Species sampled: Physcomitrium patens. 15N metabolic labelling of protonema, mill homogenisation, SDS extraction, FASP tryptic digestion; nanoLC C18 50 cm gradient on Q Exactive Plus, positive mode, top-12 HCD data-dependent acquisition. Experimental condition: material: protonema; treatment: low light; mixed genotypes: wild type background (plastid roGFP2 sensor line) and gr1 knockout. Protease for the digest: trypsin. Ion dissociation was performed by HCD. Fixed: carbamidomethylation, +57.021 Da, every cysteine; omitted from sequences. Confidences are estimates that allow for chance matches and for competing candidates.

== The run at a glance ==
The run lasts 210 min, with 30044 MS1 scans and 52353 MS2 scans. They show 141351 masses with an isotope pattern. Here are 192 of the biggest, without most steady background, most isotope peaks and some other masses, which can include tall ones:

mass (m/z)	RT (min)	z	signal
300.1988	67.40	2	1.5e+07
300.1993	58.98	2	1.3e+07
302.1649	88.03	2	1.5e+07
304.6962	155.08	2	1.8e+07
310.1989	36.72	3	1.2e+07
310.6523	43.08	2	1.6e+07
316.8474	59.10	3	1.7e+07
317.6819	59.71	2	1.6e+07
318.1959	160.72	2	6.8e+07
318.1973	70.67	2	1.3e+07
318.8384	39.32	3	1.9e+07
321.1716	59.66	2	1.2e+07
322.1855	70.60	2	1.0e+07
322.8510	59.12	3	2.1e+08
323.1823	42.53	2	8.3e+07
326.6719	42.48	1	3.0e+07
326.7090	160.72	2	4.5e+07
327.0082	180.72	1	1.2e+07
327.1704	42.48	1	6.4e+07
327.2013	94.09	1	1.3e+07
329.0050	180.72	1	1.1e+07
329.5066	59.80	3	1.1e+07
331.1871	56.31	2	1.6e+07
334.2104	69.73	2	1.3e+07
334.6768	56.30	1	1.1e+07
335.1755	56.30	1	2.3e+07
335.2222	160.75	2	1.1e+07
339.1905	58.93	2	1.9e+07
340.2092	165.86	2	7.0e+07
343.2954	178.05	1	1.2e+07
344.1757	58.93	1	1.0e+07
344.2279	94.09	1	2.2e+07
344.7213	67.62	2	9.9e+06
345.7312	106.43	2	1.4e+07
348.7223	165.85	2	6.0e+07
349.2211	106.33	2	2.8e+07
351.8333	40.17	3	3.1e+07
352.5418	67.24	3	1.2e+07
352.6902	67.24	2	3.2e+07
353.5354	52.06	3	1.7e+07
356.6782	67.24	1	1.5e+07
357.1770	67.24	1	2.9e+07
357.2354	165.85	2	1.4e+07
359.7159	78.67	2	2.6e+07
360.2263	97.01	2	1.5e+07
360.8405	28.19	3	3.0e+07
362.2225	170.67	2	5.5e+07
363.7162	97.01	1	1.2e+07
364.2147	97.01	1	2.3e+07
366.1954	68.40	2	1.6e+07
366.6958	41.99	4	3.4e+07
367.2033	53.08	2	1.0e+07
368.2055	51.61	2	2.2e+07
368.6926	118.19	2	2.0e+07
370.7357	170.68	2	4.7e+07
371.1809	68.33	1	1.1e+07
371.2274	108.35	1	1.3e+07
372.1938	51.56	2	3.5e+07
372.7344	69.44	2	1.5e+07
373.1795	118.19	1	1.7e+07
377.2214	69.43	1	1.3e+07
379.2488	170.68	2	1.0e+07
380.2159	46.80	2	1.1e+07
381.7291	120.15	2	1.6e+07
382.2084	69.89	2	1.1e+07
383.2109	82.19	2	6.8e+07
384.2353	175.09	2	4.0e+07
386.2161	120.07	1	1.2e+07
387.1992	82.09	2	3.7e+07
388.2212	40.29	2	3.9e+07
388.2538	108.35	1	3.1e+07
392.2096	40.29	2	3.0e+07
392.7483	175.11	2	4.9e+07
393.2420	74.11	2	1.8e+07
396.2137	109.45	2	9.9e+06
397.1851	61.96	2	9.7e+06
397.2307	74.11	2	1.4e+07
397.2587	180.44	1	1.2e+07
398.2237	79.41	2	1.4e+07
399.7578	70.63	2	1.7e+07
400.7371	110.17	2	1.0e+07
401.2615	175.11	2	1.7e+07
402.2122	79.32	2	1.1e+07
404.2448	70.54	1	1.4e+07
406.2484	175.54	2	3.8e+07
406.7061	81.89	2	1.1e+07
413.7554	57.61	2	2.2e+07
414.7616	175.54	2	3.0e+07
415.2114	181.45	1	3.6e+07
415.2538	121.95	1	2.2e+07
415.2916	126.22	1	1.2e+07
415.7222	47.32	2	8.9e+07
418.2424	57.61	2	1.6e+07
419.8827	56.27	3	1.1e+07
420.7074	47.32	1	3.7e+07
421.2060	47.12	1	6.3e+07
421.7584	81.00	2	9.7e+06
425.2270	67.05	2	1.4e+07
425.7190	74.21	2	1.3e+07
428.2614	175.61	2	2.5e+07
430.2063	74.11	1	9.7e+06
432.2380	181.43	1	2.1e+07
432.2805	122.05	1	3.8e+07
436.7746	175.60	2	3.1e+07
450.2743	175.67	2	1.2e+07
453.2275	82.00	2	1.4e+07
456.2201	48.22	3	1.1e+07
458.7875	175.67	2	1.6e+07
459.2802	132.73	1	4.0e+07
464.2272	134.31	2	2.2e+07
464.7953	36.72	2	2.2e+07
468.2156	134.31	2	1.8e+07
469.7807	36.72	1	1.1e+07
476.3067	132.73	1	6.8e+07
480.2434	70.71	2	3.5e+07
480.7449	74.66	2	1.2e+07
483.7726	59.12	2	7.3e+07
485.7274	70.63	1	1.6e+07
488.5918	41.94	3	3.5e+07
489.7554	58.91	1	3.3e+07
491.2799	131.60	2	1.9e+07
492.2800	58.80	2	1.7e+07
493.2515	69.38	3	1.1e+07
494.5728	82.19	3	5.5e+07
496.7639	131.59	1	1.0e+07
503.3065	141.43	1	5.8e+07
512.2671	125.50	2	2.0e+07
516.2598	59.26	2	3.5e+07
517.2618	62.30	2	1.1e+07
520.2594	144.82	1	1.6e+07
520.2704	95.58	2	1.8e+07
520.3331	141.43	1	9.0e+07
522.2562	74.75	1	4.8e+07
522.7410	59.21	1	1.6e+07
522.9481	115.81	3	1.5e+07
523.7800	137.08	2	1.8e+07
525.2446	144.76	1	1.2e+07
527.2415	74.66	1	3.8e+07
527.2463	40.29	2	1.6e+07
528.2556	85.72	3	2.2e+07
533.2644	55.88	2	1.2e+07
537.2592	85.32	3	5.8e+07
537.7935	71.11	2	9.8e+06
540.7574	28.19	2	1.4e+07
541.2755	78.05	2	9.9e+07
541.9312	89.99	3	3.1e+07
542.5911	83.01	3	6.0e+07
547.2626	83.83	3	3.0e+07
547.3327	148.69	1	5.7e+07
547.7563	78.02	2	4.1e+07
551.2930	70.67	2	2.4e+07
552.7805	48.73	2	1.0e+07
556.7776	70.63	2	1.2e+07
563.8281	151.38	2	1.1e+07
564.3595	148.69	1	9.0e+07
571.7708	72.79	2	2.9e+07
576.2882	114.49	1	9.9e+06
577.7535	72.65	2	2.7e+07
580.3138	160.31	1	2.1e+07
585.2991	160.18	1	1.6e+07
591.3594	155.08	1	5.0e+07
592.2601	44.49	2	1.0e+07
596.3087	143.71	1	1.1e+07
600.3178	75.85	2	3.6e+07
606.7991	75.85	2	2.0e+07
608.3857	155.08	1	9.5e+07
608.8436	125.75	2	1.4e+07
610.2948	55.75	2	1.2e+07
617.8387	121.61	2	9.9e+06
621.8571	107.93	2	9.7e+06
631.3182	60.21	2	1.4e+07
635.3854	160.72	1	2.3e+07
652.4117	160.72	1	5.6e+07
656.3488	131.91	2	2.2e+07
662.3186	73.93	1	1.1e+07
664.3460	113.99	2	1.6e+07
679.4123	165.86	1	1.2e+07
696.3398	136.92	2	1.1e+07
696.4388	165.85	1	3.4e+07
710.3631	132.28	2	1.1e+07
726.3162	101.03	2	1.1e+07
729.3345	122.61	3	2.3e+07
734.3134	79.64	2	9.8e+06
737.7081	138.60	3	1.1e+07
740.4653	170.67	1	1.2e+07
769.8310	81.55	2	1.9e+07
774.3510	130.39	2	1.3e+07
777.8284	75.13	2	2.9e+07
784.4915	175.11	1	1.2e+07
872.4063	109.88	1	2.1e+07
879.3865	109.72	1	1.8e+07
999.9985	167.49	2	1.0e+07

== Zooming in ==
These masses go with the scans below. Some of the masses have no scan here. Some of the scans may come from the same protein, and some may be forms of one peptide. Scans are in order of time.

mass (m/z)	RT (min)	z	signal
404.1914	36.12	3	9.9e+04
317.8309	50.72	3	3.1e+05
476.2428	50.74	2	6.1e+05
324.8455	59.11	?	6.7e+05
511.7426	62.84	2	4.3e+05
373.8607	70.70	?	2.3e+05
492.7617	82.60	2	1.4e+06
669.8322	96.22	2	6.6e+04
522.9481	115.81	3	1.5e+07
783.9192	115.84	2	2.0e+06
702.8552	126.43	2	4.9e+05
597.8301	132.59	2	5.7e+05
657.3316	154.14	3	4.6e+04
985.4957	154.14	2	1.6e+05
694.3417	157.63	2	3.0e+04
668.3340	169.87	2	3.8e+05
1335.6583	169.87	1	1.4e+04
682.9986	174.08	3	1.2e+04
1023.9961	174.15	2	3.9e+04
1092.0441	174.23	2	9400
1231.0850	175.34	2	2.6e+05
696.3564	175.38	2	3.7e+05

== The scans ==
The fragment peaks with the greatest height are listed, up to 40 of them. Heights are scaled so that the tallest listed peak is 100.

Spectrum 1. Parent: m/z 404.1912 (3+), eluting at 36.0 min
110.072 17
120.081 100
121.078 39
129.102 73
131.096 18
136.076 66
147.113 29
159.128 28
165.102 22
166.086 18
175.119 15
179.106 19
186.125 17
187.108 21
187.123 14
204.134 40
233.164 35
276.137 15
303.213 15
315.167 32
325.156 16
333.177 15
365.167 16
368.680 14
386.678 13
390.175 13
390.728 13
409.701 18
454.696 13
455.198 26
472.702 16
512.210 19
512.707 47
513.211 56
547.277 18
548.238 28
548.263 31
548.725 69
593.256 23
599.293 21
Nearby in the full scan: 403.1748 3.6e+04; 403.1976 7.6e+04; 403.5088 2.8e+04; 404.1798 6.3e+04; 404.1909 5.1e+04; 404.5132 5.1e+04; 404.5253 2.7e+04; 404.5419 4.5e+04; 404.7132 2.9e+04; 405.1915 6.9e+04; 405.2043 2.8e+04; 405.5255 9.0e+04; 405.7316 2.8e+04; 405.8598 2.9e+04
Top candidate: KAYDDADVEGK
Estimated probability: 99%
Protein: Large ribosomal subunit protein eL14 domain-containing protein (LOC112273672, A0A7I3ZE60)
Explained peaks: 147.11 = y1; 204.13 = y2; 333.18 = y3; 547.28 = y5; 593.26 = b5; 129.10 = y1-H2O; 186.13 = y2-H2O; 187.11 = y2-NH3; 315.17 = y3-H2O; 136.08 = Y immonium

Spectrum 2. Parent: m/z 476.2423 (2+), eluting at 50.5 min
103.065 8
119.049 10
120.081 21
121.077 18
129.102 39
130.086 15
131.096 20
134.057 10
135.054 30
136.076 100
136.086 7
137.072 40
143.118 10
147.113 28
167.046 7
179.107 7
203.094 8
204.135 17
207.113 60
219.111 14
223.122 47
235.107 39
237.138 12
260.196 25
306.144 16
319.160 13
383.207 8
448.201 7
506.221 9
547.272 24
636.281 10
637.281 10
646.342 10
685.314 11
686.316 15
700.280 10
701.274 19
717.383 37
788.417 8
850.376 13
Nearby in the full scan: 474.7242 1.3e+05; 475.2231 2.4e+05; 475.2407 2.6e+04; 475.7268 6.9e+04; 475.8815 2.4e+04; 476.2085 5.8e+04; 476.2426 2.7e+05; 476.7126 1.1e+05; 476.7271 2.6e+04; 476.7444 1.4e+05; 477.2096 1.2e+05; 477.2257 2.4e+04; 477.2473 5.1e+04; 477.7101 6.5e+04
Top candidate: YAAVVEDGK
Estimated probability: 99%
Protein: Glutaredoxin-dependent peroxiredoxin (LOC112289125, A9RW02)
Explained peaks: 147.11 = y1; 204.14 = y2; 319.16 = y3; 448.20 = y4; 547.27 = y5; 646.34 = y6; 717.38 = y7; 788.42 = y8; 235.11 = b2; 306.14 = b3; 129.10 = y1-H2O; 130.09 = y1-NH3; 207.11 = a2; 136.08 = Y immonium

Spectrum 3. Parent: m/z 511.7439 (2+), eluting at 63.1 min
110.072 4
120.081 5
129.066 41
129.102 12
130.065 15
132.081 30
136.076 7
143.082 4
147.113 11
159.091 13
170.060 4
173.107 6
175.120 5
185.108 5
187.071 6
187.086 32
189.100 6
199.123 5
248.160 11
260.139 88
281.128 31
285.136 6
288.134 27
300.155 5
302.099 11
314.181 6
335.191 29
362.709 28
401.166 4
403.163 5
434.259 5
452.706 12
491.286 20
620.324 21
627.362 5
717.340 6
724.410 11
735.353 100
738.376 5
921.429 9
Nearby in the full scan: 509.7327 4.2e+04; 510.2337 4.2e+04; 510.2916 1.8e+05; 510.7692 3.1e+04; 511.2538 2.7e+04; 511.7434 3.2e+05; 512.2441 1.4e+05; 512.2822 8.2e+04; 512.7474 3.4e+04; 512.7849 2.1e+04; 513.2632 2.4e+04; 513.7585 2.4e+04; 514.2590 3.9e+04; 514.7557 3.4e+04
Top candidate: TWDEGVSTK
Estimated probability: 99%
Protein: Glutaredoxin-dependent peroxiredoxin (LOC112289125, A9RW02)
Explained peaks: 147.11 = y1; 248.16 = y2; 335.19 = y3; 434.26 = y4; 491.29 = y5; 620.32 = y6; 735.35 = y7; 921.43 = y8; 288.13 = b2; 403.16 = b3; 129.10 = y1-H2O; 717.34 = y7-H2O; 452.71 = y8-NH3++; 260.14 = a2; 187.07 = int(EG); 302.10 = int(DEG); 401.17 = int(DEGV); 159.09 = W immonium

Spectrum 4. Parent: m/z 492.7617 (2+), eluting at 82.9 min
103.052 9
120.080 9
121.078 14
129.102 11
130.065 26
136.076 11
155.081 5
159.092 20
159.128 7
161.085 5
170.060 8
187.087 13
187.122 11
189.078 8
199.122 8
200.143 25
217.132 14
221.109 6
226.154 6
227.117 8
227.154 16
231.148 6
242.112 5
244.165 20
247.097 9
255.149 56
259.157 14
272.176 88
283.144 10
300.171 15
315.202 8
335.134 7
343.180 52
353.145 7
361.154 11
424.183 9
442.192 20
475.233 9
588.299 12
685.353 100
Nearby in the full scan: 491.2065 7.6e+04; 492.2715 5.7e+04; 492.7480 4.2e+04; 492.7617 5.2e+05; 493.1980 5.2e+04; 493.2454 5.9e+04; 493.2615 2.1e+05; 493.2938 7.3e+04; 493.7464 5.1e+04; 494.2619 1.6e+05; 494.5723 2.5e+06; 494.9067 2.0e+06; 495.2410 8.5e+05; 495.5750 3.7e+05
Top candidate: WLPGSEAPK
Estimated probability: 98%
Protein: Chlorophyll a-b binding protein, chloroplastic (LOC112287541, A0A2K1K0D5)
Explained peaks: 244.17 = y2; 315.20 = y3; 588.30 = y6; 685.35 = y7; 343.18 = y7++; 300.17 = b2; 129.10 = y1-H2O; 226.15 = y2-H2O; 272.18 = a2; 155.08 = int(PG); 242.11 = int(PGS); 442.19 = int(PGSEA); 159.09 = W immonium

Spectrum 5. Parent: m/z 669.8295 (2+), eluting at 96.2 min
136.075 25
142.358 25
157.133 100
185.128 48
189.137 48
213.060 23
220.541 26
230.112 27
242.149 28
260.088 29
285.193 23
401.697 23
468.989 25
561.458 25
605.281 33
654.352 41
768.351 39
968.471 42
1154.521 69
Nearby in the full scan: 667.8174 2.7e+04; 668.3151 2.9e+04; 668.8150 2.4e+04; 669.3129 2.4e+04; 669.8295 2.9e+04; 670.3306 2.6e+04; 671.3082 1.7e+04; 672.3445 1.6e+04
Top candidate: ALGESLYDANTGK
Estimated probability: 90%
Protein: monogalactosyldiacylglycerol synthase (LOC112296119, A0A2K1IYN7)
Explained peaks: 605.28 = y6; 768.35 = y7; 968.47 = y9; 1154.52 = y11; 185.13 = b2; 242.15 = b3; 157.13 = a2; 136.08 = Y immonium

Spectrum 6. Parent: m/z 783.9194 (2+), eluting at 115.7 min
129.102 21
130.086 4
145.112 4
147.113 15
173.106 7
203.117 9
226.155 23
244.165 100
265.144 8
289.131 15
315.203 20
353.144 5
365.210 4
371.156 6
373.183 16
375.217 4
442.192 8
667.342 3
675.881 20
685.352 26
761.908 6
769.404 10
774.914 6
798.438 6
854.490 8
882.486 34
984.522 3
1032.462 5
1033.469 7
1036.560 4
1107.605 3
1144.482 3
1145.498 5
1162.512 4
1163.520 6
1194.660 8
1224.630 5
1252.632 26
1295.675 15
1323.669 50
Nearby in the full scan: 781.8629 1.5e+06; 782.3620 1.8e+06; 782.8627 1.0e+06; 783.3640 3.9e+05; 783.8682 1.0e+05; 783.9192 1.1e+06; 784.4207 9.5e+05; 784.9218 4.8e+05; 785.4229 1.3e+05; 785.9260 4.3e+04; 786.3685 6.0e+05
Relative to scan 4, the neutral mass is about 582.32 Da heavier. The peaks in common include that scan's y2, y3 and y7. Shifted by that mass: scan 4's b2 to 882.49 (b7 here).
Top candidate: TDRPLWLPGSEAPK
Estimated probability: 99%
Protein: Chlorophyll a-b binding protein, chloroplastic (LOC112287541, A0A2K1K0D5)
Explained peaks: 147.11 = y1; 244.17 = y2; 315.20 = y3; 685.35 = y7; 798.44 = y8; 984.52 = y9; 1194.66 = y11; 675.88 = y12++; 373.18 = b3; 769.40 = b6; 882.49 = b7; 1036.56 = b9; 1252.63 = b11; 1323.67 = b12; 129.10 = y1-H2O; 130.09 = y1-NH3; 226.16 = y2-H2O; 667.34 = y7-H2O; 854.49 = a7; 1295.68 = a12; 774.91 = precursor-H2O++; 371.16 = int(PGSE); 442.19 = int(PGSEA)

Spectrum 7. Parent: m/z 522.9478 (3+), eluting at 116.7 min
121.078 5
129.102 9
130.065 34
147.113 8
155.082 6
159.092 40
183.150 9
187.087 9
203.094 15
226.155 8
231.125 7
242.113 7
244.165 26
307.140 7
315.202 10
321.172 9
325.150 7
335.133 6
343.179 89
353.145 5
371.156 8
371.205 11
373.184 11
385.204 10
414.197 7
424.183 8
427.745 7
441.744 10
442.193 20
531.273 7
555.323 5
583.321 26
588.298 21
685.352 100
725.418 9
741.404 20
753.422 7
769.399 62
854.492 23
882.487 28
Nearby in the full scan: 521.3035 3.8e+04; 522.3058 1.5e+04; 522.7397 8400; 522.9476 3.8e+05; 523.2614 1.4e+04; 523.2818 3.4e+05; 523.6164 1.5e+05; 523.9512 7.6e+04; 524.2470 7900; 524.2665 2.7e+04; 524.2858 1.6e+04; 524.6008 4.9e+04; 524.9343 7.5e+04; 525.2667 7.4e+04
Same neutral mass as scan 6, at another charge. Recurring here: that scan's b3, b6, b7, y1, y2, y3 and y7.
Top candidate: TDRPLWLPGSEAPK
Estimated probability: 99%
Protein: Chlorophyll a-b binding protein, chloroplastic (LOC112287541, A0A2K1K0D5)
Explained peaks: 147.11 = y1; 244.17 = y2; 315.20 = y3; 531.27 = y5; 588.30 = y6; 685.35 = y7; 343.18 = y7++; 373.18 = b3; 583.32 = b5; 769.40 = b6; 385.20 = b6++; 882.49 = b7; 441.74 = b7++; 129.10 = y1-H2O; 226.16 = y2-H2O; 555.32 = a5; 741.40 = a6; 854.49 = a7; 155.08 = int(PG); 242.11 = int(PGS); 371.16 = int(PGSE); 442.19 = int(PGSEA); 159.09 = W immonium

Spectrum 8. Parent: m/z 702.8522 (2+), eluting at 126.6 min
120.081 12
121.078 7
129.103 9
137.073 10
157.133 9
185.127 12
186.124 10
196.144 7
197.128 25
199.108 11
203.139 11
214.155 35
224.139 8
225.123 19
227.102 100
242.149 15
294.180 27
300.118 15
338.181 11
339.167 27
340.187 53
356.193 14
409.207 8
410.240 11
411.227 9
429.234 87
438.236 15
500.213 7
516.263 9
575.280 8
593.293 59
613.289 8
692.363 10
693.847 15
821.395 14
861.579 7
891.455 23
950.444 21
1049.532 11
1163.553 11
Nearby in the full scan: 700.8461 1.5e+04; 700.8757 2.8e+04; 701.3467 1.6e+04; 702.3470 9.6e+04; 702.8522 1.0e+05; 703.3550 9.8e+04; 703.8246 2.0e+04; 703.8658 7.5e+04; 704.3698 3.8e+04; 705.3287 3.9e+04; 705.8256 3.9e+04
Top candidate: QLNVEEVPSDFK
Estimated probability: 99%
Protein: Glutaredoxin-dependent peroxiredoxin (LOC112289125, A9RW02)
Explained peaks: 294.18 = y2; 409.21 = y3; 593.29 = y5; 692.36 = y6; 821.40 = y7; 950.44 = y8; 1163.55 = y10; 242.15 = b2; 356.19 = b3; 129.10 = y1-H2O; 575.28 = y5-H2O; 516.26 = y9-H2O++; 224.14 = b2-H2O; 225.12 = b2-NH3; 338.18 = b3-H2O; 339.17 = b3-NH3; 438.24 = b4-NH3; 891.46 = b8-H2O; 214.16 = a2; 693.85 = precursor-H2O++; 197.13 = int(VP); 300.12 = int(PSD); 120.08 = F immonium

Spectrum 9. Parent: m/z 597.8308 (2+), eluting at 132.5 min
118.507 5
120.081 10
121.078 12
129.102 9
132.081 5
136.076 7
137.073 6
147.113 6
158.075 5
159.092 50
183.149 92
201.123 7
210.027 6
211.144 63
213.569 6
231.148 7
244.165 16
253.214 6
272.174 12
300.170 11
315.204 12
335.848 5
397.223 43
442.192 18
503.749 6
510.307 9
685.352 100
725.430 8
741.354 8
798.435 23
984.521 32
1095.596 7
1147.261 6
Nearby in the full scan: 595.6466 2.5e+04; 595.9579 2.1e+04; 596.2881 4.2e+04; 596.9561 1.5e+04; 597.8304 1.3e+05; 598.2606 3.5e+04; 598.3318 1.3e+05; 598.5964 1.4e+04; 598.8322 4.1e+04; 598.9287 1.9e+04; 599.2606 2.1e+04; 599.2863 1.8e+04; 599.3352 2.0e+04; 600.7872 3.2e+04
Compared with scan 4, the neutral mass is about 210.14 Da heavier. The peaks in common include that scan's y2, y3 and y7. Shifted by that mass: scan 4's b2 to 510.31 (b4 here), y6 to 798.44 (y8 here).
Top candidate: PLWLPGSEAPK
Estimated probability: 99%
Protein: Chlorophyll a-b binding protein, chloroplastic (LOC112287541, A0A2K1K0D5)
Explained peaks: 147.11 = y1; 244.17 = y2; 315.20 = y3; 685.35 = y7; 798.44 = y8; 984.52 = y9; 211.14 = b2; 397.22 = b3; 510.31 = b4; 129.10 = y1-H2O; 183.15 = a2; 272.17 = int(LW-CO); 300.17 = int(LW); 442.19 = int(PGSEA); 159.09 = W immonium

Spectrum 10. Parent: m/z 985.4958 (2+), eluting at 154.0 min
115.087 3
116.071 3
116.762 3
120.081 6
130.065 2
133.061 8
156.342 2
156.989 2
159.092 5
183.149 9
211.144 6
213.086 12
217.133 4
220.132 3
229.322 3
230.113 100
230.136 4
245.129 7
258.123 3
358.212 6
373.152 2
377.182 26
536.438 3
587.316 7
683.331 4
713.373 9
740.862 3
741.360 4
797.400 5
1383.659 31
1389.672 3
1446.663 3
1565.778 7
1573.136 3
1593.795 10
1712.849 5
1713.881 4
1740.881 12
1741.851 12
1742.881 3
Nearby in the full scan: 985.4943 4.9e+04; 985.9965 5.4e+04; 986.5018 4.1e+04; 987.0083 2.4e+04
Top candidate: WADIARPGSVNTDPIFPN
Estimated probability: 90%
Protein: Chlorophyll a-b binding protein, chloroplastic (LOC112287541, A0A2K1K0D5)
Explained peaks: 133.06 = y1; 230.11 = y2; 377.18 = y3; 587.32 = y5; 1712.85 = y16; 258.12 = b2; 373.15 = b3; 713.37 = b6; 1383.66 = b13; 740.86 = b14++; 1593.80 = b15; 797.40 = b15++; 1740.88 = b16; 213.09 = y2-NH3; 683.33 = b13-H2O++; 183.15 = int(PI-CO); 211.14 = int(PI); 217.13 = int(FP-CO); 245.13 = int(FP); 358.21 = int(PIF); 120.08 = F immonium; 159.09 = W immonium; 741.36 = b14++ M+1

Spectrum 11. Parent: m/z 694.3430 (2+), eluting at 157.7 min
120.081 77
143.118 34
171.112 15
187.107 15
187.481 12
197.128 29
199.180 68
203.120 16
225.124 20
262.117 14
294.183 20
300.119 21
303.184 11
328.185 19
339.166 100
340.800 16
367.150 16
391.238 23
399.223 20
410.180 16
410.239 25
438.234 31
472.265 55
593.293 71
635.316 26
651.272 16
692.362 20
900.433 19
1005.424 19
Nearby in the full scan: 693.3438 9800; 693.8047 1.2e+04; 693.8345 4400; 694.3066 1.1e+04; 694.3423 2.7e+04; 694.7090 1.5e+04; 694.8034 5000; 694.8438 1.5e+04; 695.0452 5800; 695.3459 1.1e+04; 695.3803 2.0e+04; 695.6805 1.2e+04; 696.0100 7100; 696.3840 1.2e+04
Relative to scan 8, the neutral mass is about 17.02 Da lighter. The peaks in common include that scan's y2, y5 and y6. Moved by the same mass: that scan's b2 to 225.12, b3 to 339.17.
Top candidate: [-17.0265]-QLNVEEVPSDFK
Estimated probability: 99%
Protein: Glutaredoxin-dependent peroxiredoxin (LOC112289125, A9RW02)
Explained peaks: 294.18 = y2; 593.29 = y5; 692.36 = y6; 225.12 = b2; 339.17 = b3; 438.23 = b4; 197.13 = a2; 410.24 = a4; 300.12 = int(PSD); 120.08 = F immonium

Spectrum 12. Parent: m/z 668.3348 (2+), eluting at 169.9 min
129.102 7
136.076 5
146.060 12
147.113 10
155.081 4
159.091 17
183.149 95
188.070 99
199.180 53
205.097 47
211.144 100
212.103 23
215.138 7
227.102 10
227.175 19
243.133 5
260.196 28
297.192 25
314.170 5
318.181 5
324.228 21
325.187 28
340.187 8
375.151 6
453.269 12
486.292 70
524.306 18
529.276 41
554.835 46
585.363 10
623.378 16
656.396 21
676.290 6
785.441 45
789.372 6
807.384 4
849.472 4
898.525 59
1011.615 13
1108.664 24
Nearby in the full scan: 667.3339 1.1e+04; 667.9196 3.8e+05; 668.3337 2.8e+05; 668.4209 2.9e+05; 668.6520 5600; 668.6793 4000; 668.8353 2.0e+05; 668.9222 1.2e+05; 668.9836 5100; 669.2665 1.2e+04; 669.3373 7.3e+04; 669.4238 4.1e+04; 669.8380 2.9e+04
Top candidate: LTGTDVGYPGGLW
Estimated probability: 90%
Protein: Chlorophyll a-b binding protein, chloroplastic (LOC112287541, A0A2K1K0D5)
Explained peaks: 205.10 = y1; 318.18 = y2; 529.28 = y5; 215.14 = b2; 807.38 = b8; 789.37 = b8-H2O; 136.08 = Y immonium; 159.09 = W immonium

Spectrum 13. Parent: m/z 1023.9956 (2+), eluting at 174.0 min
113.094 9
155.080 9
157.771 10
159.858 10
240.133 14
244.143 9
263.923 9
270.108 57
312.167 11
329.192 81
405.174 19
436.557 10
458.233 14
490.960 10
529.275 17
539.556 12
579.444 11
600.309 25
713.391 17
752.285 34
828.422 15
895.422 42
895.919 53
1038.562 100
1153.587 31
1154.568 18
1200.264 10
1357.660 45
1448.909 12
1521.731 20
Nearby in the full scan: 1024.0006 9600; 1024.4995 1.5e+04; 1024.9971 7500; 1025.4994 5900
Top candidate: GSLPGDYGFDPLDLAAEPGR
Estimated probability: 99%
Protein: Chlorophyll a-b binding protein, chloroplastic (LOC112287541, A0A2K1K0D5)
Explained peaks: 329.19 = y3; 458.23 = y4; 529.28 = y5; 600.31 = y6; 713.39 = y7; 828.42 = y8; 1038.56 = y10; 1153.59 = y11; 1357.66 = y13; 895.42 = y17++; 312.17 = y3-NH3; 240.13 = b3-H2O; 155.08 = int(PG); 270.11 = int(PGD); 895.92 = y17++ M+1

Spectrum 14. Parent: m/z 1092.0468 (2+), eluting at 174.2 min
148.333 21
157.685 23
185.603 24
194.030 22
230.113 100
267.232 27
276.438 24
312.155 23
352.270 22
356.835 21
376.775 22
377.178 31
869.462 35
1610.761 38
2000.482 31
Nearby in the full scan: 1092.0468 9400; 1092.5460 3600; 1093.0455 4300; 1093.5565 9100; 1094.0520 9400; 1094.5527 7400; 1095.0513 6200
Top candidate: RWADIINPGCVNVDPVFPN
Estimated probability: 60%
Protein: a variant or close relative of Chlorophyll a-b binding protein, chloroplastic (LOC112287541, A0A2K1K0D5), if the peptide is right
Explained peaks: 230.11 = y2; 377.18 = y3; 869.46 = b7; 1610.76 = b14; 312.16 = int(VDP)

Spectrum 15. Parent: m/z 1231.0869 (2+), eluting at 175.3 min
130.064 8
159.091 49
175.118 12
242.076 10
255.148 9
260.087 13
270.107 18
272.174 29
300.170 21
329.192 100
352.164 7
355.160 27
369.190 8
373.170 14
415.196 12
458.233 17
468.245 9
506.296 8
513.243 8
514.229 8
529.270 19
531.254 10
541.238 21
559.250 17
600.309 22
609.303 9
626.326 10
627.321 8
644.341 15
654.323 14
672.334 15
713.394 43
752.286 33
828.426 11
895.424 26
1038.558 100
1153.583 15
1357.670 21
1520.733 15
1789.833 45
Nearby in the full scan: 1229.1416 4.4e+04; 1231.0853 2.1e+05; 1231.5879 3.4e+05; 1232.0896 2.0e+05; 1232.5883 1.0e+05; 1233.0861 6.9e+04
Compared with scan 13, the neutral mass is about 414.18 Da heavier. Shared peaks include that scan's y5, y6, y7, y8, y10, y11, y13 and y17++.
Top candidate: WLDGSLPGDYGFDPLDLAAEPGR
Estimated probability: 99%
Protein: Chlorophyll a-b binding protein, chloroplastic (LOC112287541, A0A2K1K0D5)
Explained peaks: 175.12 = y1; 329.19 = y3; 458.23 = y4; 529.27 = y5; 600.31 = y6; 713.39 = y7; 828.43 = y8; 1038.56 = y10; 1153.58 = y11; 1357.67 = y13; 1520.73 = y14; 1789.83 = y17; 895.42 = y17++; 300.17 = b2; 415.20 = b3; 559.25 = b5; 672.33 = b6; 541.24 = b5-H2O; 654.32 = b6-H2O; 272.17 = a2; 531.25 = a5; 644.34 = a6; 242.08 = int(DGS-H2O); 260.09 = int(DGS); 270.11 = int(PGD); 355.16 = int(AEPG); 373.17 = int(LDGS); 159.09 = W immonium

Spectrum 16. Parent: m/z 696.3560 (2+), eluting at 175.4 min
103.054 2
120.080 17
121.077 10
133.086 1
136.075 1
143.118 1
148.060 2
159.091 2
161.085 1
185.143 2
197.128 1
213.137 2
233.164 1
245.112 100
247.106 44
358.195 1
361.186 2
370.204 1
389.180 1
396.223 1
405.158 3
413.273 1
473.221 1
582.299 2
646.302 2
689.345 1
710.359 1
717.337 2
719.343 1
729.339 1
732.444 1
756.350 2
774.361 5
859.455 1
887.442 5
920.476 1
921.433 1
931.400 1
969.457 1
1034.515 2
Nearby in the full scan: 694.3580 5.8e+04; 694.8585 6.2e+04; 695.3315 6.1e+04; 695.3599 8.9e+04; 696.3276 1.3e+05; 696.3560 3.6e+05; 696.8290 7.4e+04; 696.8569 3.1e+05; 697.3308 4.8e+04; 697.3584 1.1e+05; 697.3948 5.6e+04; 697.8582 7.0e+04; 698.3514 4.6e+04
Top candidate: WAM[+15.9949]LGAAGIFIPE
Estimated probability: 99%
Protein: Chlorophyll a-b binding protein, chloroplastic (LOC112287541, A0A2K1K0D5)
Explained peaks: 148.06 = y1; 245.11 = y2; 358.20 = y3; 405.16 = b3; 646.30 = b6; 717.34 = b7; 774.36 = b8; 887.44 = b9; 1034.52 = b10; 582.30 = b6-CH4SO; 710.36 = b8-CH4SO; 756.35 = b8-H2O; 689.35 = a7; 120.08 = F immonium; 159.09 = W immonium

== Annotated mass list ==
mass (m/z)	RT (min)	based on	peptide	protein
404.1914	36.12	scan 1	KAYDDADVEGK	Large ribosomal subunit protein eL14 domain-containing protein (A0A7I3ZE60)
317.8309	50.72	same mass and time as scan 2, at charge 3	YAAVVEDGK	Glutaredoxin-dependent peroxiredoxin (A9RW02)
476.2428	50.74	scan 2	YAAVVEDGK	Glutaredoxin-dependent peroxiredoxin (A9RW02)
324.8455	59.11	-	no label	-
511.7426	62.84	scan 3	TWDEGVSTK	Glutaredoxin-dependent peroxiredoxin (A9RW02)
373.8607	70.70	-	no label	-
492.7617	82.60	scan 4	WLPGSEAPK	Chlorophyll a-b binding protein, chloroplastic (A0A2K1K0D5)
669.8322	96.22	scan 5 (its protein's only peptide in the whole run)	ALGESLYDANTGK	monogalactosyldiacylglycerol synthase (A0A2K1IYN7) (rests on one peptide)
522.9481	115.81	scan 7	TDRPLWLPGSEAPK	Chlorophyll a-b binding protein, chloroplastic (A0A2K1K0D5)
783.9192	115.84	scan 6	TDRPLWLPGSEAPK	Chlorophyll a-b binding protein, chloroplastic (A0A2K1K0D5)
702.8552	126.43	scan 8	QLNVEEVPSDFK	Glutaredoxin-dependent peroxiredoxin (A9RW02)
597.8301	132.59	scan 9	PLWLPGSEAPK	Chlorophyll a-b binding protein, chloroplastic (A0A2K1K0D5)
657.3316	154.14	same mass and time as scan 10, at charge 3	WADIARPGSVNTDPIFPN	Chlorophyll a-b binding protein, chloroplastic (A0A2K1K0D5)
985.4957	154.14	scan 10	WADIARPGSVNTDPIFPN	Chlorophyll a-b binding protein, chloroplastic (A0A2K1K0D5)
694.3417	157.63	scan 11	[-17.0265]-QLNVEEVPSDFK	Glutaredoxin-dependent peroxiredoxin (A9RW02)
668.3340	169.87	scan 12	LTGTDVGYPGGLW	Chlorophyll a-b binding protein, chloroplastic (A0A2K1K0D5)
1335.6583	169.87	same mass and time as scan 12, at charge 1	LTGTDVGYPGGLW	Chlorophyll a-b binding protein, chloroplastic (A0A2K1K0D5)
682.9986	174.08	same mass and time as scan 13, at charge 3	GSLPGDYGFDPLDLAAEPGR	Chlorophyll a-b binding protein, chloroplastic (A0A2K1K0D5)
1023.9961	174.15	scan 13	GSLPGDYGFDPLDLAAEPGR	Chlorophyll a-b binding protein, chloroplastic (A0A2K1K0D5)
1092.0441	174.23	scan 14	RWADIINPGCVNVDPVFPN (uncertain)	a variant or close relative of Chlorophyll a-b binding protein, chloroplastic (A0A2K1K0D5), if the peptide is right
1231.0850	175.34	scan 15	WLDGSLPGDYGFDPLDLAAEPGR	Chlorophyll a-b binding protein, chloroplastic (A0A2K1K0D5)
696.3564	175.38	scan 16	WAM[+15.9949]LGAAGIFIPE	Chlorophyll a-b binding protein, chloroplastic (A0A2K1K0D5)

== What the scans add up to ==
- Scans 2, 3, 8 and 11: 3 peptides of Glutaredoxin-dependent peroxiredoxin (LOC112289125, A9RW02). These scans cover residues 50-58, 165-173 and 176-187 of its 198 residues.
- Scans 4, 6, 7, 9, 10, 12, 13, 15 and 16: 8 peptides of Chlorophyll a-b binding protein, chloroplastic (LOC112287541, A0A2K1K0D5). These scans cover residues 63-99, 113-125, 169-186 and 189-201 of its 289 residues. Scan 14 may belong here too.